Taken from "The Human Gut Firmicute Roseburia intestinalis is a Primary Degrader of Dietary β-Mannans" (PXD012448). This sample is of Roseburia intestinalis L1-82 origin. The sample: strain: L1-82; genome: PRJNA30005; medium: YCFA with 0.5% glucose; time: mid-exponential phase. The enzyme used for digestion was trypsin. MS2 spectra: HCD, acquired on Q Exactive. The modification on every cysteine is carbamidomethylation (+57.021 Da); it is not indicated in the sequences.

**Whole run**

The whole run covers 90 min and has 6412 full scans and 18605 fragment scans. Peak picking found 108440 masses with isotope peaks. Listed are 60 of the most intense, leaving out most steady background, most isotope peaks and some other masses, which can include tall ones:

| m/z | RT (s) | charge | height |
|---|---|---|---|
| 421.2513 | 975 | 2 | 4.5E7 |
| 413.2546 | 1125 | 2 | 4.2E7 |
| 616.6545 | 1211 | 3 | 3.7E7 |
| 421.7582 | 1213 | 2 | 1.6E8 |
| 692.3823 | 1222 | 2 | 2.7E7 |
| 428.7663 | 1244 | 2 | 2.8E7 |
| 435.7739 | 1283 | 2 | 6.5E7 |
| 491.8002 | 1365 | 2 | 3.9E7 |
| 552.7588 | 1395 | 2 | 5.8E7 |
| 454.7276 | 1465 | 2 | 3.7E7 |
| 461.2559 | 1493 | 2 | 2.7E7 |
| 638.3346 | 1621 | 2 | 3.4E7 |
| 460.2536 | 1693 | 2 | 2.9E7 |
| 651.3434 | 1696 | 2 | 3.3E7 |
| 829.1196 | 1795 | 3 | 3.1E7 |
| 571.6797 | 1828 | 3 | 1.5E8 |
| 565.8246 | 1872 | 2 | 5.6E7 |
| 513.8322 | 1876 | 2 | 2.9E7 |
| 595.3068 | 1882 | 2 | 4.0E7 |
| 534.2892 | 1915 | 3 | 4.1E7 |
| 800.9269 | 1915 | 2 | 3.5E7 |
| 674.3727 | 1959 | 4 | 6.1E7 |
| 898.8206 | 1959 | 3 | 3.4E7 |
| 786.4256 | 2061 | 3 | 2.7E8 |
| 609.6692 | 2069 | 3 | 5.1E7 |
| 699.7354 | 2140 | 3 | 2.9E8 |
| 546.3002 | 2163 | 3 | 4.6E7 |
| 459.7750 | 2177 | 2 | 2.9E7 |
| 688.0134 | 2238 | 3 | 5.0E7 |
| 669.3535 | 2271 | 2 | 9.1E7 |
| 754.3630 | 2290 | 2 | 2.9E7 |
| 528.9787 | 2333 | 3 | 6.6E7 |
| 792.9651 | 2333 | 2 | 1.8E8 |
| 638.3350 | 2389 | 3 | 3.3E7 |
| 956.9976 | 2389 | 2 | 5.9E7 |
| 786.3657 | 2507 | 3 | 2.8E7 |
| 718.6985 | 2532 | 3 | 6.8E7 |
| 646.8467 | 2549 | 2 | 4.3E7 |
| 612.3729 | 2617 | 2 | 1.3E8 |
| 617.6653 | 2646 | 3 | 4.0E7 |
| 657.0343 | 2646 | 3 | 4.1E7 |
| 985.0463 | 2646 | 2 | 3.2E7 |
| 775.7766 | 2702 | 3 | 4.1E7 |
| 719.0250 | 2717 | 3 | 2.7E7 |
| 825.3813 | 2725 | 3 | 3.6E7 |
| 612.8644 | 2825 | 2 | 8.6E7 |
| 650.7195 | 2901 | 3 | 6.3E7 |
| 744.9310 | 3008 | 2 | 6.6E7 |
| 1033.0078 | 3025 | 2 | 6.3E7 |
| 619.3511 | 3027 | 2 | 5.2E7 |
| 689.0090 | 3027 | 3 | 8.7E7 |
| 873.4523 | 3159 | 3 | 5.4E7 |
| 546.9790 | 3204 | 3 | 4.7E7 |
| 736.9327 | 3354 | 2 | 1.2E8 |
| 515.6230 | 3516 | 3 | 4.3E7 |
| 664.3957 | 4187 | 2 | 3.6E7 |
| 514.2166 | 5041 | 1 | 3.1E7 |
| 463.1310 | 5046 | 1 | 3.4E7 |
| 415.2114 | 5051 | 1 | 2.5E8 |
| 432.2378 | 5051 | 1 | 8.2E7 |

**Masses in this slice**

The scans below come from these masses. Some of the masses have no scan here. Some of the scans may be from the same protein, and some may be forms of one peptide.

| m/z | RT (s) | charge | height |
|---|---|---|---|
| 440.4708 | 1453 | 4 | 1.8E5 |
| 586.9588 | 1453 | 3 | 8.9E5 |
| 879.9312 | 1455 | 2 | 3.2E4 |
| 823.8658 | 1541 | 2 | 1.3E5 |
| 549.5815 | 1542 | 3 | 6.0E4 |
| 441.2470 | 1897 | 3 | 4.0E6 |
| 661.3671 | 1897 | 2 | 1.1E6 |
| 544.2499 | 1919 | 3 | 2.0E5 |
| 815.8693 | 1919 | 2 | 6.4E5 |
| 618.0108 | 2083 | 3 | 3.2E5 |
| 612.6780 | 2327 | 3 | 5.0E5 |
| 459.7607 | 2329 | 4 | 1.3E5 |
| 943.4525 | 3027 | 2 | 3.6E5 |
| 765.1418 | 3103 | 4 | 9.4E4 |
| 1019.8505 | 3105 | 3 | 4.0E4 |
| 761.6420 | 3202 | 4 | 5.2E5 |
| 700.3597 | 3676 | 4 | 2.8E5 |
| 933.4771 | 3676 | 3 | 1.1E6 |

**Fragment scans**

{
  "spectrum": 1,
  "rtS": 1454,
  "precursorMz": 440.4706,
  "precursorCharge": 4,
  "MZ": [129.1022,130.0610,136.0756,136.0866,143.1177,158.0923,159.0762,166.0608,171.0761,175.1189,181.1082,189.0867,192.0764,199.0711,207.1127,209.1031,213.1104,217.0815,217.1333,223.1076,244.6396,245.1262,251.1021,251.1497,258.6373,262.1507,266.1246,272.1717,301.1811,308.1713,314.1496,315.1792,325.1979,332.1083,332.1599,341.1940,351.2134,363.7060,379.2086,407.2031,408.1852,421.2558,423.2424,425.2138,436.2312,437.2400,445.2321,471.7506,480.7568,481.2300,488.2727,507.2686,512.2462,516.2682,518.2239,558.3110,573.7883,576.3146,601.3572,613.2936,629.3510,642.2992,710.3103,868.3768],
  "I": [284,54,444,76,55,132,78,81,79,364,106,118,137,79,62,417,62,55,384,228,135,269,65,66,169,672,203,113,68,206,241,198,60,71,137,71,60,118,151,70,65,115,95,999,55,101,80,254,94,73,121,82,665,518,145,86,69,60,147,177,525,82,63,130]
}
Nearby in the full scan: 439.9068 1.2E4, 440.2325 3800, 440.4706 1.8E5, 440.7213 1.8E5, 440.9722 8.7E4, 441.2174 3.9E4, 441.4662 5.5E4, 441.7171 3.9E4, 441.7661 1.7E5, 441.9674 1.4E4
What it could be:
1. AHGIHLPFSADTSYSR: 0.99
From: Argininosuccinate synthase (argG, C7GEI5)
What each peak is: y1 = 175.1189; y2 = 262.1507; y3 = 425.2138; y3 2+ = 213.1104; y4 = 512.2462; y5 = 613.2936; b2 = 209.1031; b3 = 266.1246; b4 = 379.2086; b5 = 516.2682; b5 2+ = 258.6373; b6 = 629.3510; b6 2+ = 315.1792; b7 2+ = 363.7060; b8 2+ = 437.2400; b9 2+ = 480.7568; b11 2+ = 573.7883; y1-NH3 = 158.0923; y2-NH3 = 245.1262; y3-H2O = 407.2031; y3-NH3 = 408.1852; y6-H2O = 710.3103; y8-H2O = 868.3768; b9-H2O 2+ = 471.7506; b10-H2O 2+ = 507.2686; a2 = 181.1082; a4 = 351.2134; a5 = 488.2727; a6 = 601.3572; int SA = 159.0762; int TS-H2O = 171.0761; int TS = 189.0867; int DT-H2O = 199.0711; int DT = 217.0815; int SY-CO = 223.1076; int SY = 251.1021; int IH = 251.1497; int HGI = 308.1713; int PFS-H2O = 314.1496; int PFS = 332.1599; int GIHL = 421.2558; int HGIH = 445.2321; int PFSAD = 518.2239; imm(Y) = 136.0756

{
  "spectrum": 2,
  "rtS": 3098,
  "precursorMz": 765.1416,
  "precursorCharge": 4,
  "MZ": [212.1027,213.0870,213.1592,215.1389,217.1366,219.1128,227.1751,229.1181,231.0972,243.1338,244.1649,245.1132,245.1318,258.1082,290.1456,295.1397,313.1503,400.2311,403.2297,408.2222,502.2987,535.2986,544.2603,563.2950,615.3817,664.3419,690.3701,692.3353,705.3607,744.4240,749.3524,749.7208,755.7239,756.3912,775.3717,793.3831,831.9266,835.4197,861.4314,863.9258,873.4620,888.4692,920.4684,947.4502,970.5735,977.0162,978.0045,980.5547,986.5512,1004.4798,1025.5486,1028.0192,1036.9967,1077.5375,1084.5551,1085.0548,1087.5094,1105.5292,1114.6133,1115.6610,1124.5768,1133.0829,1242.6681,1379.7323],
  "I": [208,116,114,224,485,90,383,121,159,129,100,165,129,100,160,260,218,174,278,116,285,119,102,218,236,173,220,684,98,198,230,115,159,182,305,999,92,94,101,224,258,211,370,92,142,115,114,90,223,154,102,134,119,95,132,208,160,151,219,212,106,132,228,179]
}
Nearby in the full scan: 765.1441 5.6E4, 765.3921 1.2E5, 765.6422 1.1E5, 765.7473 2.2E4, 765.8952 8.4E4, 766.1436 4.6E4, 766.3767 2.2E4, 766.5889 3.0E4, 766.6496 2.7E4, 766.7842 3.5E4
What it could be:
1. SRGVYETPGGTILM[+15.9949]EAHQQLEELVLDR: 0.99
From: Argininosuccinate synthase (argG, C7GEI5)
What each peak is: y2 = 290.1456; y3 = 403.2297; y4 = 502.2987; y5 = 615.3817; y6 = 744.4240; y7 = 873.4620; y8 = 986.5512; y9 = 1114.6133; y10 = 1242.6681; y11 = 1379.7323; y11 2+ = 690.3701; y14 2+ = 863.9258; y15 2+ = 920.4684; y16 2+ = 977.0162; y19 2+ = 1084.5551; y20 2+ = 1133.0829; y20 3+ = 755.7239; b4 = 400.2311; b5 = 563.2950; b6 = 692.3353; b7 = 793.3831; b9 = 947.4502; b10 = 1004.4798; b11 = 1105.5292; y14-CH4SO 2+ = 831.9266; y15-CH4SO 2+ = 888.4692; y20-NH3 2+ = 1124.5768; b7-H2O = 775.3717; b11-H2O = 1087.5094; b11-H2O 2+ = 544.2603; a5 = 535.2986; a6 = 664.3419; a11 = 1077.5375; int PGG = 212.1027; int ET-H2O = 213.0870; int LV = 213.1592; int TI = 215.1389; int IL = 227.1751; int LD = 229.1181; int ET = 231.0972; int LE = 243.1338; int TPGG = 313.1503; y19 2+ isotope = 1085.0548

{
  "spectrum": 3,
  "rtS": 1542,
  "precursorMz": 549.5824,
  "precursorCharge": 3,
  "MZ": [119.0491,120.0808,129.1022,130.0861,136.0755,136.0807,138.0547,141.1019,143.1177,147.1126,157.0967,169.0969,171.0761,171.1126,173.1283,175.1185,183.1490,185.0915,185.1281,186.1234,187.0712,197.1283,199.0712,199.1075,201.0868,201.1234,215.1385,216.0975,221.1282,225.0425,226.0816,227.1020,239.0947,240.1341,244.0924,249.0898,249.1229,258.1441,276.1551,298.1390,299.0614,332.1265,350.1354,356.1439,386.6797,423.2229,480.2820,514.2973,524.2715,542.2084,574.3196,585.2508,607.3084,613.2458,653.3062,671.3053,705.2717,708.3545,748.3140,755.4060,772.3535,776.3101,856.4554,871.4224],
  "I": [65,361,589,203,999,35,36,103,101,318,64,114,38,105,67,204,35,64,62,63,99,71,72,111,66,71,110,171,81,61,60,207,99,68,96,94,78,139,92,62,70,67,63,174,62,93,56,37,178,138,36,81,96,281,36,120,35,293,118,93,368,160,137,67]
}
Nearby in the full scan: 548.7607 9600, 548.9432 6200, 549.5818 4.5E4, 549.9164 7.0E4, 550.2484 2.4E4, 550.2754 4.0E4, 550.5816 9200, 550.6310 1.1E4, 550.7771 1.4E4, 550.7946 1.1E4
What it could be:
1. APEEGEYVTM[+15.9949]TFEK: 0.99
From: Argininosuccinate synthase (argG, C7GEI5)
What each peak is: y1 = 147.1126; y2 = 276.1551; y3 = 423.2229; y4 = 524.2715; y5 = 671.3053; y6 = 772.3535; y6 2+ = 386.6797; y7 = 871.4224; b2 = 169.0969; b3 = 298.1390; b6 = 613.2458; b7 = 776.3101; y1-H2O = 129.1022; y1-NH3 = 130.0861; y2-H2O = 258.1441; y5-CH4SO = 607.3084; y6-CH4SO = 708.3545; a2 = 141.1019; a6 = 585.2508; a7 = 748.3140; int VT-CO = 173.1283; int EG = 187.0712; int PE-CO = 199.1075; int VT = 201.1234; int TF-CO = 221.1282; int PE = 227.1020; int TM[+15.9949] = 249.0898; int TF = 249.1229; int GEY-H2O = 332.1265; int GEY = 350.1354; int PEE = 356.1439; int PEEGE = 542.2084; int PEEGEY = 705.2717; imm(F) = 120.0808; imm(Y) = 136.0755

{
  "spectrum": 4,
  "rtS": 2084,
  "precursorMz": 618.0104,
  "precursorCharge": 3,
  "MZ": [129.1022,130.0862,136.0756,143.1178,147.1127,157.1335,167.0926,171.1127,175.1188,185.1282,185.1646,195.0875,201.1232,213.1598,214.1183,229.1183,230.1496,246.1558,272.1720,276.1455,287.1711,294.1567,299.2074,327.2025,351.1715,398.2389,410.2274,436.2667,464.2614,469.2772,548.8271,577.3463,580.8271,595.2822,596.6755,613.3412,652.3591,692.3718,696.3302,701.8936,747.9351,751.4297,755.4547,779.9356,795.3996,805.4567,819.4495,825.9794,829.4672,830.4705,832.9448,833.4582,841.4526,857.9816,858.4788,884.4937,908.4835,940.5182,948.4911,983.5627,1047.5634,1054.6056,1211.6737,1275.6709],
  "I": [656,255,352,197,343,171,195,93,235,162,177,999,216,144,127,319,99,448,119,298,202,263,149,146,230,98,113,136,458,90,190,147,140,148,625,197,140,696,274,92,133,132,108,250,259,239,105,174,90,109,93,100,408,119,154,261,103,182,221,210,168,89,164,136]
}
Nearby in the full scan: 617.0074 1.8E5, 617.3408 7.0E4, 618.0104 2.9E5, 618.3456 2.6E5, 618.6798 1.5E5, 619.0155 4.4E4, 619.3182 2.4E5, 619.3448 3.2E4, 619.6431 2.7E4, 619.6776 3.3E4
What it could be:
1. HGVGIIDIVENRVVGM[+15.9949]K: 0.99
From: Argininosuccinate synthase (argG, C7GEI5)
What each peak is: y1 = 147.1127; y7 = 819.4495; y7 2+ = 410.2274; y8 = 948.4911; y9 = 1047.5634; y10 2+ = 580.8271; y11 = 1275.6709; y15 2+ = 829.4672; y16 2+ = 857.9816; b2 = 195.0875; b3 = 294.1567; b5 = 464.2614; b6 = 577.3463; b7 = 692.3718; b8 = 805.4567; b12 2+ = 652.3591; b13 2+ = 701.8936; b14 2+ = 751.4297; b15 2+ = 779.9356; y1-H2O = 129.1022; y1-NH3 = 130.0862; y2-CH4SO = 230.1496; y3-CH4SO = 287.1711; y7-CH4SO = 755.4547; y8-CH4SO = 884.4937; y9-CH4SO = 983.5627; y10-CH4SO 2+ = 548.8271; y11-CH4SO = 1211.6737; y16-CH4SO 2+ = 825.9794; b3-H2O = 276.1455; a2 = 167.0926; a5 = 436.2667; p-CH4SO 3+ = 596.6755; int GI-CO = 143.1178; int GI = 171.1127; int IV-CO = 185.1646; int ID-CO = 201.1232; int IV = 213.1598; int GVG = 214.1183; int ID = 229.1183; int GVGI = 327.2025; y16 2+ isotope = 858.4788

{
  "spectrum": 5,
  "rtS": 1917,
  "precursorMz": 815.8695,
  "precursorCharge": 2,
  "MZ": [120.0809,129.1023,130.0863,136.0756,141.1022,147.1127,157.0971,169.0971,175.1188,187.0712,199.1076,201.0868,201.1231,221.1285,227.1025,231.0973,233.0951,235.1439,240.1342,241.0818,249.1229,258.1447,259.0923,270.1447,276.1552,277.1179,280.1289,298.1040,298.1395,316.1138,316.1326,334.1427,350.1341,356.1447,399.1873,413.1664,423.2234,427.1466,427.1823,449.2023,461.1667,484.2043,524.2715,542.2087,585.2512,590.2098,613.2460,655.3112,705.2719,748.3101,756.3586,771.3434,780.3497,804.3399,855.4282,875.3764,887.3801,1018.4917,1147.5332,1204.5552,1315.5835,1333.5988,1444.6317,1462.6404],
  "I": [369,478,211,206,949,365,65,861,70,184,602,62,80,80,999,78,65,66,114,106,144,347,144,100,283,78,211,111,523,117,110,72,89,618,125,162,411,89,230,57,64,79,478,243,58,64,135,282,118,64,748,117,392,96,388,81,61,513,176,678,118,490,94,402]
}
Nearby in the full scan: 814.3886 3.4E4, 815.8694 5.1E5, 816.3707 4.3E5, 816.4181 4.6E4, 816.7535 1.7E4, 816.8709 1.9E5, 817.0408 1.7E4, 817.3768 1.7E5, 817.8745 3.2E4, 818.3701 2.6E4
Compared with scan 3, this peptide measures about 16.00 Da lighter. Shared peaks include scan 3's b2, b3, b6, y1, y2, y3 and y4. Moved by the same mass: scan 3's y5 to 655.3112, y6 to 756.3586, y7 to 855.4282.
What it could be:
1. APEEGEYVTMTFEK: 0.99
From: Argininosuccinate synthase (argG, C7GEI5)
What each peak is: y1 = 147.1127; y2 = 276.1552; y3 = 423.2234; y4 = 524.2715; y5 = 655.3112; y6 = 756.3586; y7 = 855.4282; y8 = 1018.4917; y9 = 1147.5332; y10 = 1204.5552; y11 = 1333.5988; y12 = 1462.6404; y13 2+ = 780.3497; b2 = 169.0971; b3 = 298.1395; b4 = 427.1823; b5 = 484.2043; b6 = 613.2460; b8 = 875.3764; y1-H2O = 129.1023; y1-NH3 = 130.0863; y2-H2O = 258.1447; y11-H2O = 1315.5835; y12-H2O = 1444.6317; y13-H2O 2+ = 771.3434; b3-H2O = 280.1289; a2 = 141.1022; a3 = 270.1447; a4 = 399.1873; a6 = 585.2512; int EG = 187.0712; int PE-CO = 199.1076; int VT = 201.1231; int TF-CO = 221.1285; int PE = 227.1025; int EE-CO = 231.0973; int TM = 233.0951; int EE-H2O = 241.0818; int TF = 249.1229; int EE = 259.0923; int FE = 277.1179; int EEG-H2O = 298.1040; int EEG = 316.1138; int TMT-H2O = 316.1326; int TMT = 334.1427; int GEY = 350.1341; int PEE = 356.1447; int PEEG = 413.1664; int GEYV = 449.2023; int PEEGE = 542.2087; int PEEGEY = 705.2719; imm(F) = 120.0809; imm(Y) = 136.0756

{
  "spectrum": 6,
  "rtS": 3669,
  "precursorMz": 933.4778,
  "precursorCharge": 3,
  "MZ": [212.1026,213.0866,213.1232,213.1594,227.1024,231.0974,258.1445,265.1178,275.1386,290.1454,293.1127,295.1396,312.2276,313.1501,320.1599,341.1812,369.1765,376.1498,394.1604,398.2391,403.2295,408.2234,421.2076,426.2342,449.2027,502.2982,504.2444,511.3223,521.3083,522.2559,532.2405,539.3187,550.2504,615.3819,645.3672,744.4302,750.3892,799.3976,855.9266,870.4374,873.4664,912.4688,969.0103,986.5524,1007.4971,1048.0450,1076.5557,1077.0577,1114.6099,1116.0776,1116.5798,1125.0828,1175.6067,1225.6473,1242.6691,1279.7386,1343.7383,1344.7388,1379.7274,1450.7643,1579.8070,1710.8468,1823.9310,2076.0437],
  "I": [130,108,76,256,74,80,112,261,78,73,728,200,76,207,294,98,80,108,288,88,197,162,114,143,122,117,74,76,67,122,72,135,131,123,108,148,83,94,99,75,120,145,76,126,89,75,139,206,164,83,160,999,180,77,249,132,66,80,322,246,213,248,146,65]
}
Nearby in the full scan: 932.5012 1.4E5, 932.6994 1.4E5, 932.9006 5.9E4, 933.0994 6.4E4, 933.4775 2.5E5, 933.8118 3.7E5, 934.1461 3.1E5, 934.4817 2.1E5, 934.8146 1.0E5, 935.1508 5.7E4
Relative to scan 2, the neutral mass is about 259.13 Da lighter. The peaks in common include scan 2's y4, y5, y6, y7, y8, y9, y10 and y11.
What it could be:
1. GVYETPGGTILMEAHQQLEELVLDR: 0.99
From: Argininosuccinate synthase (argG, C7GEI5)
What each peak is: y2 = 290.1454; y3 = 403.2295; y4 = 502.2982; y5 = 615.3819; y6 = 744.4302; y7 = 873.4664; y8 = 986.5524; y9 = 1114.6099; y10 = 1242.6691; y11 = 1379.7274; y12 = 1450.7643; y13 = 1579.8070; y14 = 1710.8468; y14 2+ = 855.9266; y15 = 1823.9310; y15 2+ = 912.4688; y16 2+ = 969.0103; y18 2+ = 1048.0450; y19 2+ = 1076.5557; y20 2+ = 1125.0828; y21 2+ = 1175.6067; b3 = 320.1599; b4 = 449.2027; b5 = 550.2504; y10-NH3 = 1225.6473; y20-H2O 2+ = 1116.0776; b5-H2O = 532.2405; a4 = 421.2076; a5 = 522.2559; int PGG = 212.1026; int ET-H2O = 213.0866; int LV = 213.1594; int ET = 231.0974; int YE-CO = 265.1178; int YE = 293.1127; int TPGG = 313.1501; int YET-H2O = 376.1498; int YET = 394.1604; int PGGTI = 426.2342; int PGGTIL = 539.3187; y19 2+ isotope = 1077.0577; y20-H2O 2+ isotope = 1116.5798

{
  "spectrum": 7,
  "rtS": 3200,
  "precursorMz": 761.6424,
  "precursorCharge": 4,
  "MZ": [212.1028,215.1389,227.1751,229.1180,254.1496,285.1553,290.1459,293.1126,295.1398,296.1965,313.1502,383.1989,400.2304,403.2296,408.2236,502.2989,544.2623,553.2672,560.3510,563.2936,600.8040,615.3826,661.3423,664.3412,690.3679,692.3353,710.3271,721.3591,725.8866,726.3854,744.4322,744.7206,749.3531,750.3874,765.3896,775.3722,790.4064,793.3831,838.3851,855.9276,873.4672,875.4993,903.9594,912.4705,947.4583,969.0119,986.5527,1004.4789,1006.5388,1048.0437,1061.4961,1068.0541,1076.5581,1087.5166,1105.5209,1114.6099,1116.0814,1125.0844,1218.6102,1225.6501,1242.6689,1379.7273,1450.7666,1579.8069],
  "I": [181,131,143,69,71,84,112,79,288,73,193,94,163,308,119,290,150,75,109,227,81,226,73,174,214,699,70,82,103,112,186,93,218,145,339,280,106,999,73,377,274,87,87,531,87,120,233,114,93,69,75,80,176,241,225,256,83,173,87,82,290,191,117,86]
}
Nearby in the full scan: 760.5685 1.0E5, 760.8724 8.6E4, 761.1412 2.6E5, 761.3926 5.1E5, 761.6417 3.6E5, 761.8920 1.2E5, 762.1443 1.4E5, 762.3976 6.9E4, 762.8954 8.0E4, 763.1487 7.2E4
What it could be:
1. SRGVYETPGGTILMEAHQQLEELVLDR via the M+2 peak: 0.99
From: Argininosuccinate synthase (argG, C7GEI5)
What each peak is: y2 = 290.1459; y3 = 403.2296; y4 = 502.2989; y5 = 615.3826; y6 = 744.4322; y7 = 873.4672; y8 = 986.5527; y9 = 1114.6099; y10 = 1242.6689; y11 = 1379.7273; y11 2+ = 690.3679; y12 = 1450.7666; y12 2+ = 725.8866; y13 = 1579.8069; y13 2+ = 790.4064; y14 2+ = 855.9276; y15 2+ = 912.4705; y16 2+ = 969.0119; y18 2+ = 1048.0437; y19 2+ = 1076.5581; y20 2+ = 1125.0844; y20 3+ = 750.3874; b4 = 400.2304; b5 = 563.2936; b6 = 692.3353; b7 = 793.3831; b9 = 947.4583; b10 = 1004.4789; b11 = 1105.5209; b11 2+ = 553.2672; b12 = 1218.6102; y10-NH3 = 1225.6501; y15-NH3 2+ = 903.9594; y20-H2O 2+ = 1116.0814; b7-H2O = 775.3722; b11-H2O = 1087.5166; b11-H2O 2+ = 544.2623; b12-H2O 2+ = 600.8040; a6 = 664.3412; a7 = 765.3896; int PGG = 212.1028; int TI = 215.1389; int IL = 227.1751; int LD = 229.1180; int YE = 293.1126; int TPGG = 313.1502; y12 2+ isotope = 726.3854

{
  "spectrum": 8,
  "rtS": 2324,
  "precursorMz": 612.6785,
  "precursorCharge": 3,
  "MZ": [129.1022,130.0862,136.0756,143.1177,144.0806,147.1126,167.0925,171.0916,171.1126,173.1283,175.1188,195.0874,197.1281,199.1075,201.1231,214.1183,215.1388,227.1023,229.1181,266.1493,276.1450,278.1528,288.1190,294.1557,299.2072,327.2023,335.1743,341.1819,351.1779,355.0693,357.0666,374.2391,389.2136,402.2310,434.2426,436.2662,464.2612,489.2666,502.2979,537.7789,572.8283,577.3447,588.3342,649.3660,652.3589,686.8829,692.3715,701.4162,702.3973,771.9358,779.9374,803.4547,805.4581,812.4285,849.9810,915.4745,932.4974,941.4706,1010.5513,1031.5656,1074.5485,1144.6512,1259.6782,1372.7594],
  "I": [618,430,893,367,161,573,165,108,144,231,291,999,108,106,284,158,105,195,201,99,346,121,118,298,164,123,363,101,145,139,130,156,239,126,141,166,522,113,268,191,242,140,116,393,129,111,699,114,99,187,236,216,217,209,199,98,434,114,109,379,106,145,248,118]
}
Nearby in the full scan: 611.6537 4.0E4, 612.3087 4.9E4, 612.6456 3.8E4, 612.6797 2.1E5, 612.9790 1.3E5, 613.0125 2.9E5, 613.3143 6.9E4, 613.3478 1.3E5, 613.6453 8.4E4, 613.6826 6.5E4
Compared with scan 4, this peptide measures about 16.00 Da lighter. Recurring here: that scan's b3, b5, b6, b7, b8, b12 2+, b15 2+ and y1. Shifted by that mass, divided by the ion's charge: scan 4's y7 to 803.4547, y7 2+ to 402.2310, y8 to 932.4974, y9 to 1031.5656, y10 2+ to 572.8283.
What it could be:
1. HGVGIIDIVENRVVGMK: 0.99
From: Argininosuccinate synthase (argG, C7GEI5)
What each peak is: y1 = 147.1126; y2 = 278.1528; y3 = 335.1743; y4 = 434.2426; y7 = 803.4547; y7 2+ = 402.2310; y8 = 932.4974; y9 = 1031.5656; y10 = 1144.6512; y10 2+ = 572.8283; y11 = 1259.6782; y12 = 1372.7594; y12 2+ = 686.8829; y14 2+ = 771.9358; y16 2+ = 849.9810; b2 = 195.0874; b3 = 294.1557; b4 = 351.1779; b5 = 464.2612; b6 = 577.3447; b7 = 692.3715; b8 = 805.4581; b12 2+ = 652.3589; b15 2+ = 779.9374; y1-H2O = 129.1022; y1-NH3 = 130.0862; y8-NH3 = 915.4745; b3-H2O = 276.1450; a2 = 167.0925; a5 = 436.2662; int GI-CO = 143.1177; int GI = 171.1126; int GVG = 214.1183; int ID = 229.1181; int GVGI = 327.2023
Probably mixed in: VTPSVGPEQEYFIVDR [z=3] - y1 = 175.1188; b2 = 201.1231; y3 = 389.2136; y4 = 502.2979; y5 = 649.3660; y6 = 812.4285; y7 = 941.4706

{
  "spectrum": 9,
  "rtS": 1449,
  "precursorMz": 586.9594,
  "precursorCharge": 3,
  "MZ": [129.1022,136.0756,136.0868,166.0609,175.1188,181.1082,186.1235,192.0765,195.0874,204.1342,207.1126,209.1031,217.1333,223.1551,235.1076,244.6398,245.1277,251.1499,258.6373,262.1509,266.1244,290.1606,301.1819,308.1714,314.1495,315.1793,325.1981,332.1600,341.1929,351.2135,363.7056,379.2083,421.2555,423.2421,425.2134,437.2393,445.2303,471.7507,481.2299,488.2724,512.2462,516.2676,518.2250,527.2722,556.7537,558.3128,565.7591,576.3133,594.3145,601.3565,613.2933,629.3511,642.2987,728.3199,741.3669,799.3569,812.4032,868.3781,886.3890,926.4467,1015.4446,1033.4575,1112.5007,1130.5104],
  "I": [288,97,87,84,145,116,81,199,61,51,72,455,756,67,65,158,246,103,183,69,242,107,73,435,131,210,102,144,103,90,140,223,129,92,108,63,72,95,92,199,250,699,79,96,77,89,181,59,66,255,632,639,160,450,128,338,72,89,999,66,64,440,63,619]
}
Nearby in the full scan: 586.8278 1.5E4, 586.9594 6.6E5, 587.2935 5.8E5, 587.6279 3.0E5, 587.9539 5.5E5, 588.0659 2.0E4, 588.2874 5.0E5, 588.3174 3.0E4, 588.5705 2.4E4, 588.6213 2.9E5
Same neutral mass as scan 1, in a different charge state and at about the same time. The peaks in common include scan 1's b6 2+, b7 2+, b8 2+, y1, y2, y3, y4 and y5.
What it could be:
1. AHGIHLPFSADTSYSR: 0.99
From: Argininosuccinate synthase (argG, C7GEI5)
What each peak is: y1 = 175.1188; y2 = 262.1509; y3 = 425.2134; y4 = 512.2462; y5 = 613.2933; y6 = 728.3199; y7 = 799.3569; y8 = 886.3890; y9 = 1033.4575; y10 = 1130.5104; y10 2+ = 565.7591; b2 = 209.1031; b3 = 266.1244; b4 = 379.2083; b5 = 516.2676; b5 2+ = 258.6373; b6 = 629.3511; b6 2+ = 315.1793; b7 2+ = 363.7056; b8 2+ = 437.2393; y8-H2O = 868.3781; y9-H2O = 1015.4446; y10-H2O = 1112.5007; y10-H2O 2+ = 556.7537; b9-H2O 2+ = 471.7507; a2 = 181.1082; a4 = 351.2135; a5 = 488.2724; a6 = 601.3565; int HG = 195.0874; int FS-CO = 207.1126; int PF-CO = 217.1333; int IH-CO = 223.1551; int FS = 235.1076; int PF = 245.1277; int IH = 251.1499; int HGI = 308.1714; int PFS-H2O = 314.1495; int PFS = 332.1600; int GIHL = 421.2555; int HGIH = 445.2303; int PFSAD = 518.2250; imm(Y) = 136.0756

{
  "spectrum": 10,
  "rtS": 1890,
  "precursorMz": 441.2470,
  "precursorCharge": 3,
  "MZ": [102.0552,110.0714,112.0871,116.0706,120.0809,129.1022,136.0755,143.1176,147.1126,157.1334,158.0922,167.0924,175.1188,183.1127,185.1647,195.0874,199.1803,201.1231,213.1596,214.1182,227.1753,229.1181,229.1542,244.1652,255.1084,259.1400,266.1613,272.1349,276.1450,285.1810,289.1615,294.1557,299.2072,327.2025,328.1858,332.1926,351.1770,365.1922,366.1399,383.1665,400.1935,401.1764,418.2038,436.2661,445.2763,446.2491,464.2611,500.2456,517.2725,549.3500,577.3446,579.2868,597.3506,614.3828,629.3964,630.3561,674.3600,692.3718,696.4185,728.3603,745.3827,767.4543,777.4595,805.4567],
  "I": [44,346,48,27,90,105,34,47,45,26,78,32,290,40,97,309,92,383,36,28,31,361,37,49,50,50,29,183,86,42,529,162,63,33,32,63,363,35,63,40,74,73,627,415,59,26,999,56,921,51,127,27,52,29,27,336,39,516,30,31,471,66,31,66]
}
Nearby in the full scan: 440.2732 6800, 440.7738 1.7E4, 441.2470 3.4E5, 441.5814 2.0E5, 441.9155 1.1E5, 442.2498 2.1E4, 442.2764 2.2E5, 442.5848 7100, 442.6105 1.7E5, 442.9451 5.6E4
Against scan 8, this peptide measures about 514.29 Da lighter. Recurring here: scan 8's b2, b3, b4, b5, b6, b7 and b8. Shifted by that mass: scan 8's y7 to 289.1615 (y2 here), y8 to 418.2038 (y3 here), y9 to 517.2725 (y4 here), y10 to 630.3561 (y5 here), y11 to 745.3827 (y6 here).
What it could be:
1. HGVGIIDIVENR: 0.99
From: Argininosuccinate synthase (argG, C7GEI5)
What each peak is: y1 = 175.1188; y2 = 289.1615; y3 = 418.2038; y4 = 517.2725; y4 2+ = 259.1400; y5 = 630.3561; y6 = 745.3827; b2 = 195.0874; b3 = 294.1557; b4 = 351.1770; b5 = 464.2611; b6 = 577.3446; b7 = 692.3718; b8 = 805.4567; y1-NH3 = 158.0922; y2-NH3 = 272.1349; y3-H2O = 400.1935; y3-NH3 = 401.1764; y4-NH3 = 500.2456; y6-NH3 = 728.3603; b3-H2O = 276.1450; b5-H2O = 446.2491; b7-H2O = 674.3600; a2 = 167.0924; a3 = 266.1613; a5 = 436.2661; a6 = 549.3500; a8 = 777.4595; int IV-CO = 185.1647; int II-CO = 199.1803; int ID-CO = 201.1231; int IV = 213.1596; int GVG = 214.1182; int II = 227.1753; int ID = 229.1181; int GVGI = 327.2025; int DIV = 328.1858; imm(E) = 102.0552; imm(H) = 110.0714; imm(R-NH3) = 112.0871

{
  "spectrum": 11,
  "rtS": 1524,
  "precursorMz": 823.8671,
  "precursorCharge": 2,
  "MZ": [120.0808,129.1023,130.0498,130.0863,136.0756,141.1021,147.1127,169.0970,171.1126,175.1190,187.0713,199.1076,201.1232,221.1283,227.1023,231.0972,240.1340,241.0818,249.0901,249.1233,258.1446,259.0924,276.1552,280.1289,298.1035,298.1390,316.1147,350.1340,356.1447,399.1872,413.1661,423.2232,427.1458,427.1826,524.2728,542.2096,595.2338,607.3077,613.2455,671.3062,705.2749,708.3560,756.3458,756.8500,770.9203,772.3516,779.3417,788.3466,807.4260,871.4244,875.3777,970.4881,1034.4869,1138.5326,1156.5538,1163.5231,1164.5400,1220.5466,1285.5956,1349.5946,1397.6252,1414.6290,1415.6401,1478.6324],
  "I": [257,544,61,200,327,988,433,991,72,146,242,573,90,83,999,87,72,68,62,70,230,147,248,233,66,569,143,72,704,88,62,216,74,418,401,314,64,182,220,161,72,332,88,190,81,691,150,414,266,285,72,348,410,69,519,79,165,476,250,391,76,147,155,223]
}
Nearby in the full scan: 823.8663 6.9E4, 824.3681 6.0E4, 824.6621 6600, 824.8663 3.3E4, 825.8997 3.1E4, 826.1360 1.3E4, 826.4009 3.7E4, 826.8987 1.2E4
Same neutral mass as scan 3, in a different charge state and at about the same time. Shared peaks include scan 3's b6, y1, y2, y3, y4, y5, y6 and y7.
What it could be:
1. APEEGEYVTM[+15.9949]TFEK: 0.99
From: Argininosuccinate synthase (argG, C7GEI5)
What each peak is: y1 = 147.1127; y2 = 276.1552; y3 = 423.2232; y4 = 524.2728; y5 = 671.3062; y6 = 772.3516; y7 = 871.4244; y8 = 1034.4869; y9 = 1163.5231; y10 = 1220.5466; y11 = 1349.5946; y12 = 1478.6324; y13 2+ = 788.3466; b2 = 169.0970; b3 = 298.1390; b4 = 427.1826; b6 = 613.2455; b8 = 875.3777; y1-H2O = 129.1023; y1-NH3 = 130.0863; y2-H2O = 258.1446; y5-CH4SO = 607.3077; y6-CH4SO = 708.3560; y7-CH4SO = 807.4260; y8-CH4SO = 970.4881; y10-CH4SO = 1156.5538; y11-CH4SO = 1285.5956; y12-CH4SO = 1414.6290; y13-CH4SO 2+ = 756.3458; y13-H2O 2+ = 779.3417; b3-H2O = 280.1289; b6-H2O = 595.2338; a2 = 141.1021; a4 = 399.1872; int EG = 187.0713; int PE-CO = 199.1076; int VT = 201.1232; int TF-CO = 221.1283; int PE = 227.1023; int EE-CO = 231.0972; int EE-H2O = 241.0818; int TM[+15.9949] = 249.0901; int TF = 249.1233; int EE = 259.0924; int EEG-H2O = 298.1035; int EEG = 316.1147; int GEY = 350.1340; int PEE = 356.1447; int PEEG = 413.1661; int PEEGE = 542.2096; int PEEGEY = 705.2749; imm(F) = 120.0808; imm(Y) = 136.0756; y12-CH4SO isotope = 1415.6401

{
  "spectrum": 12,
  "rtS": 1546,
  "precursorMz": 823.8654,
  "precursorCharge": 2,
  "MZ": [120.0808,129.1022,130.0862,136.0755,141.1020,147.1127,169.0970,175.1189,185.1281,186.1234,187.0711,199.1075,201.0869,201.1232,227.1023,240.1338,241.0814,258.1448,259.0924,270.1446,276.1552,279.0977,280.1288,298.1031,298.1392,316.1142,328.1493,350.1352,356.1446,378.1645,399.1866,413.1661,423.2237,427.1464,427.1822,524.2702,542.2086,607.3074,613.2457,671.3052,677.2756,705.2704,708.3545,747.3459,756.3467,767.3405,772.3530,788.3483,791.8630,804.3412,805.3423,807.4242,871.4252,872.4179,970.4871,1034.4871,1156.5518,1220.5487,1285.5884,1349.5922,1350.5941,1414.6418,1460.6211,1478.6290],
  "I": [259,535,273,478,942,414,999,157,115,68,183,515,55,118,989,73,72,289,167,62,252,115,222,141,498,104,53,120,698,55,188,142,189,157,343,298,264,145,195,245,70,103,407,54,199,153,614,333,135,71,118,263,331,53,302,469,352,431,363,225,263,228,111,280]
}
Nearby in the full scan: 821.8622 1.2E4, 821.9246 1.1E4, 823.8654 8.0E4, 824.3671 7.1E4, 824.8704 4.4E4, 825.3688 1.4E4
The same precursor as scan 11 and at about the same time. The peaks in common include scan 11's y5, y6, y7, y8, y10, y11, y12 and y13 2+.
What it could be:
1. APEEGEYVTM[+15.9949]TFEK: 0.99
From: Argininosuccinate synthase (argG, C7GEI5)
What each peak is: y1 = 147.1127; y2 = 276.1552; y3 = 423.2237; y4 = 524.2702; y5 = 671.3052; y6 = 772.3530; y7 = 871.4252; y8 = 1034.4871; y10 = 1220.5487; y11 = 1349.5922; y12 = 1478.6290; y13 2+ = 788.3483; b2 = 169.0970; b3 = 298.1392; b4 = 427.1822; b6 = 613.2457; y1-H2O = 129.1022; y1-NH3 = 130.0862; y2-H2O = 258.1448; y5-CH4SO = 607.3074; y6-CH4SO = 708.3545; y7-CH4SO = 807.4242; y8-CH4SO = 970.4871; y10-CH4SO = 1156.5518; y11-CH4SO = 1285.5884; y12-CH4SO = 1414.6418; y12-H2O = 1460.6211; y13-CH4SO 2+ = 756.3467; b3-H2O = 280.1288; a2 = 141.1020; a3 = 270.1446; a4 = 399.1866; p-CH4SO 2+ = 791.8630; int EG = 187.0711; int PE-CO = 199.1075; int VT = 201.1232; int PE = 227.1023; int EE-H2O = 241.0814; int EE = 259.0924; int EEG-H2O = 298.1031; int EEG = 316.1142; int GEY = 350.1352; int PEE = 356.1446; int TFE = 378.1645; int PEEG = 413.1661; int PEEGE = 542.2086; int PEEGEY = 705.2704; imm(F) = 120.0808; imm(Y) = 136.0755; y11 isotope = 1350.5941

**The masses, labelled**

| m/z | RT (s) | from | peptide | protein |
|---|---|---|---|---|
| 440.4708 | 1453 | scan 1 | AHGIHLPFSADTSYSR | argG |
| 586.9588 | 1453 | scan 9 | AHGIHLPFSADTSYSR | argG |
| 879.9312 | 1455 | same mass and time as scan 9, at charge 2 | AHGIHLPFSADTSYSR | argG |
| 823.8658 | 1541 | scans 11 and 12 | APEEGEYVTM[+15.9949]TFEK | argG |
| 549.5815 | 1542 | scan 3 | APEEGEYVTM[+15.9949]TFEK | argG |
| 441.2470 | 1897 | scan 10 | HGVGIIDIVENR | argG |
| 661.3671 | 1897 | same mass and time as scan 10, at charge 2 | HGVGIIDIVENR | argG |
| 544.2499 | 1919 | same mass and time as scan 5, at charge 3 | APEEGEYVTMTFEK | argG |
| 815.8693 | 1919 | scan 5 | APEEGEYVTMTFEK | argG |
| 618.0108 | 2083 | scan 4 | HGVGIIDIVENRVVGM[+15.9949]K | argG |
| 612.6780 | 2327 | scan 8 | HGVGIIDIVENRVVGMK | argG |
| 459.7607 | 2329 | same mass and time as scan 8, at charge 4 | HGVGIIDIVENRVVGMK | argG |
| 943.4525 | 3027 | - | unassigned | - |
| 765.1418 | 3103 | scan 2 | SRGVYETPGGTILM[+15.9949]EAHQQLEELVLDR | argG |
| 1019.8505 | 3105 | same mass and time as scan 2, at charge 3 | SRGVYETPGGTILM[+15.9949]EAHQQLEELVLDR | argG |
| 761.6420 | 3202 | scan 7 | SRGVYETPGGTILMEAHQQLEELVLDR via the M+2 peak | argG |
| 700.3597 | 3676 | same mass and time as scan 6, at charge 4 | GVYETPGGTILMEAHQQLEELVLDR | argG |
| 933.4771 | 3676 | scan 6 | GVYETPGGTILMEAHQQLEELVLDR | argG |

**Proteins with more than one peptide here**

- Scans 1, 2, 3, 4, 5, 6, 7, 8, 9, 10, 11 and 12: 6 peptides of Argininosuccinate synthase (argG, C7GEI5). These scans cover residues 163-178, 214-227 and 254-297 of its 410 residues.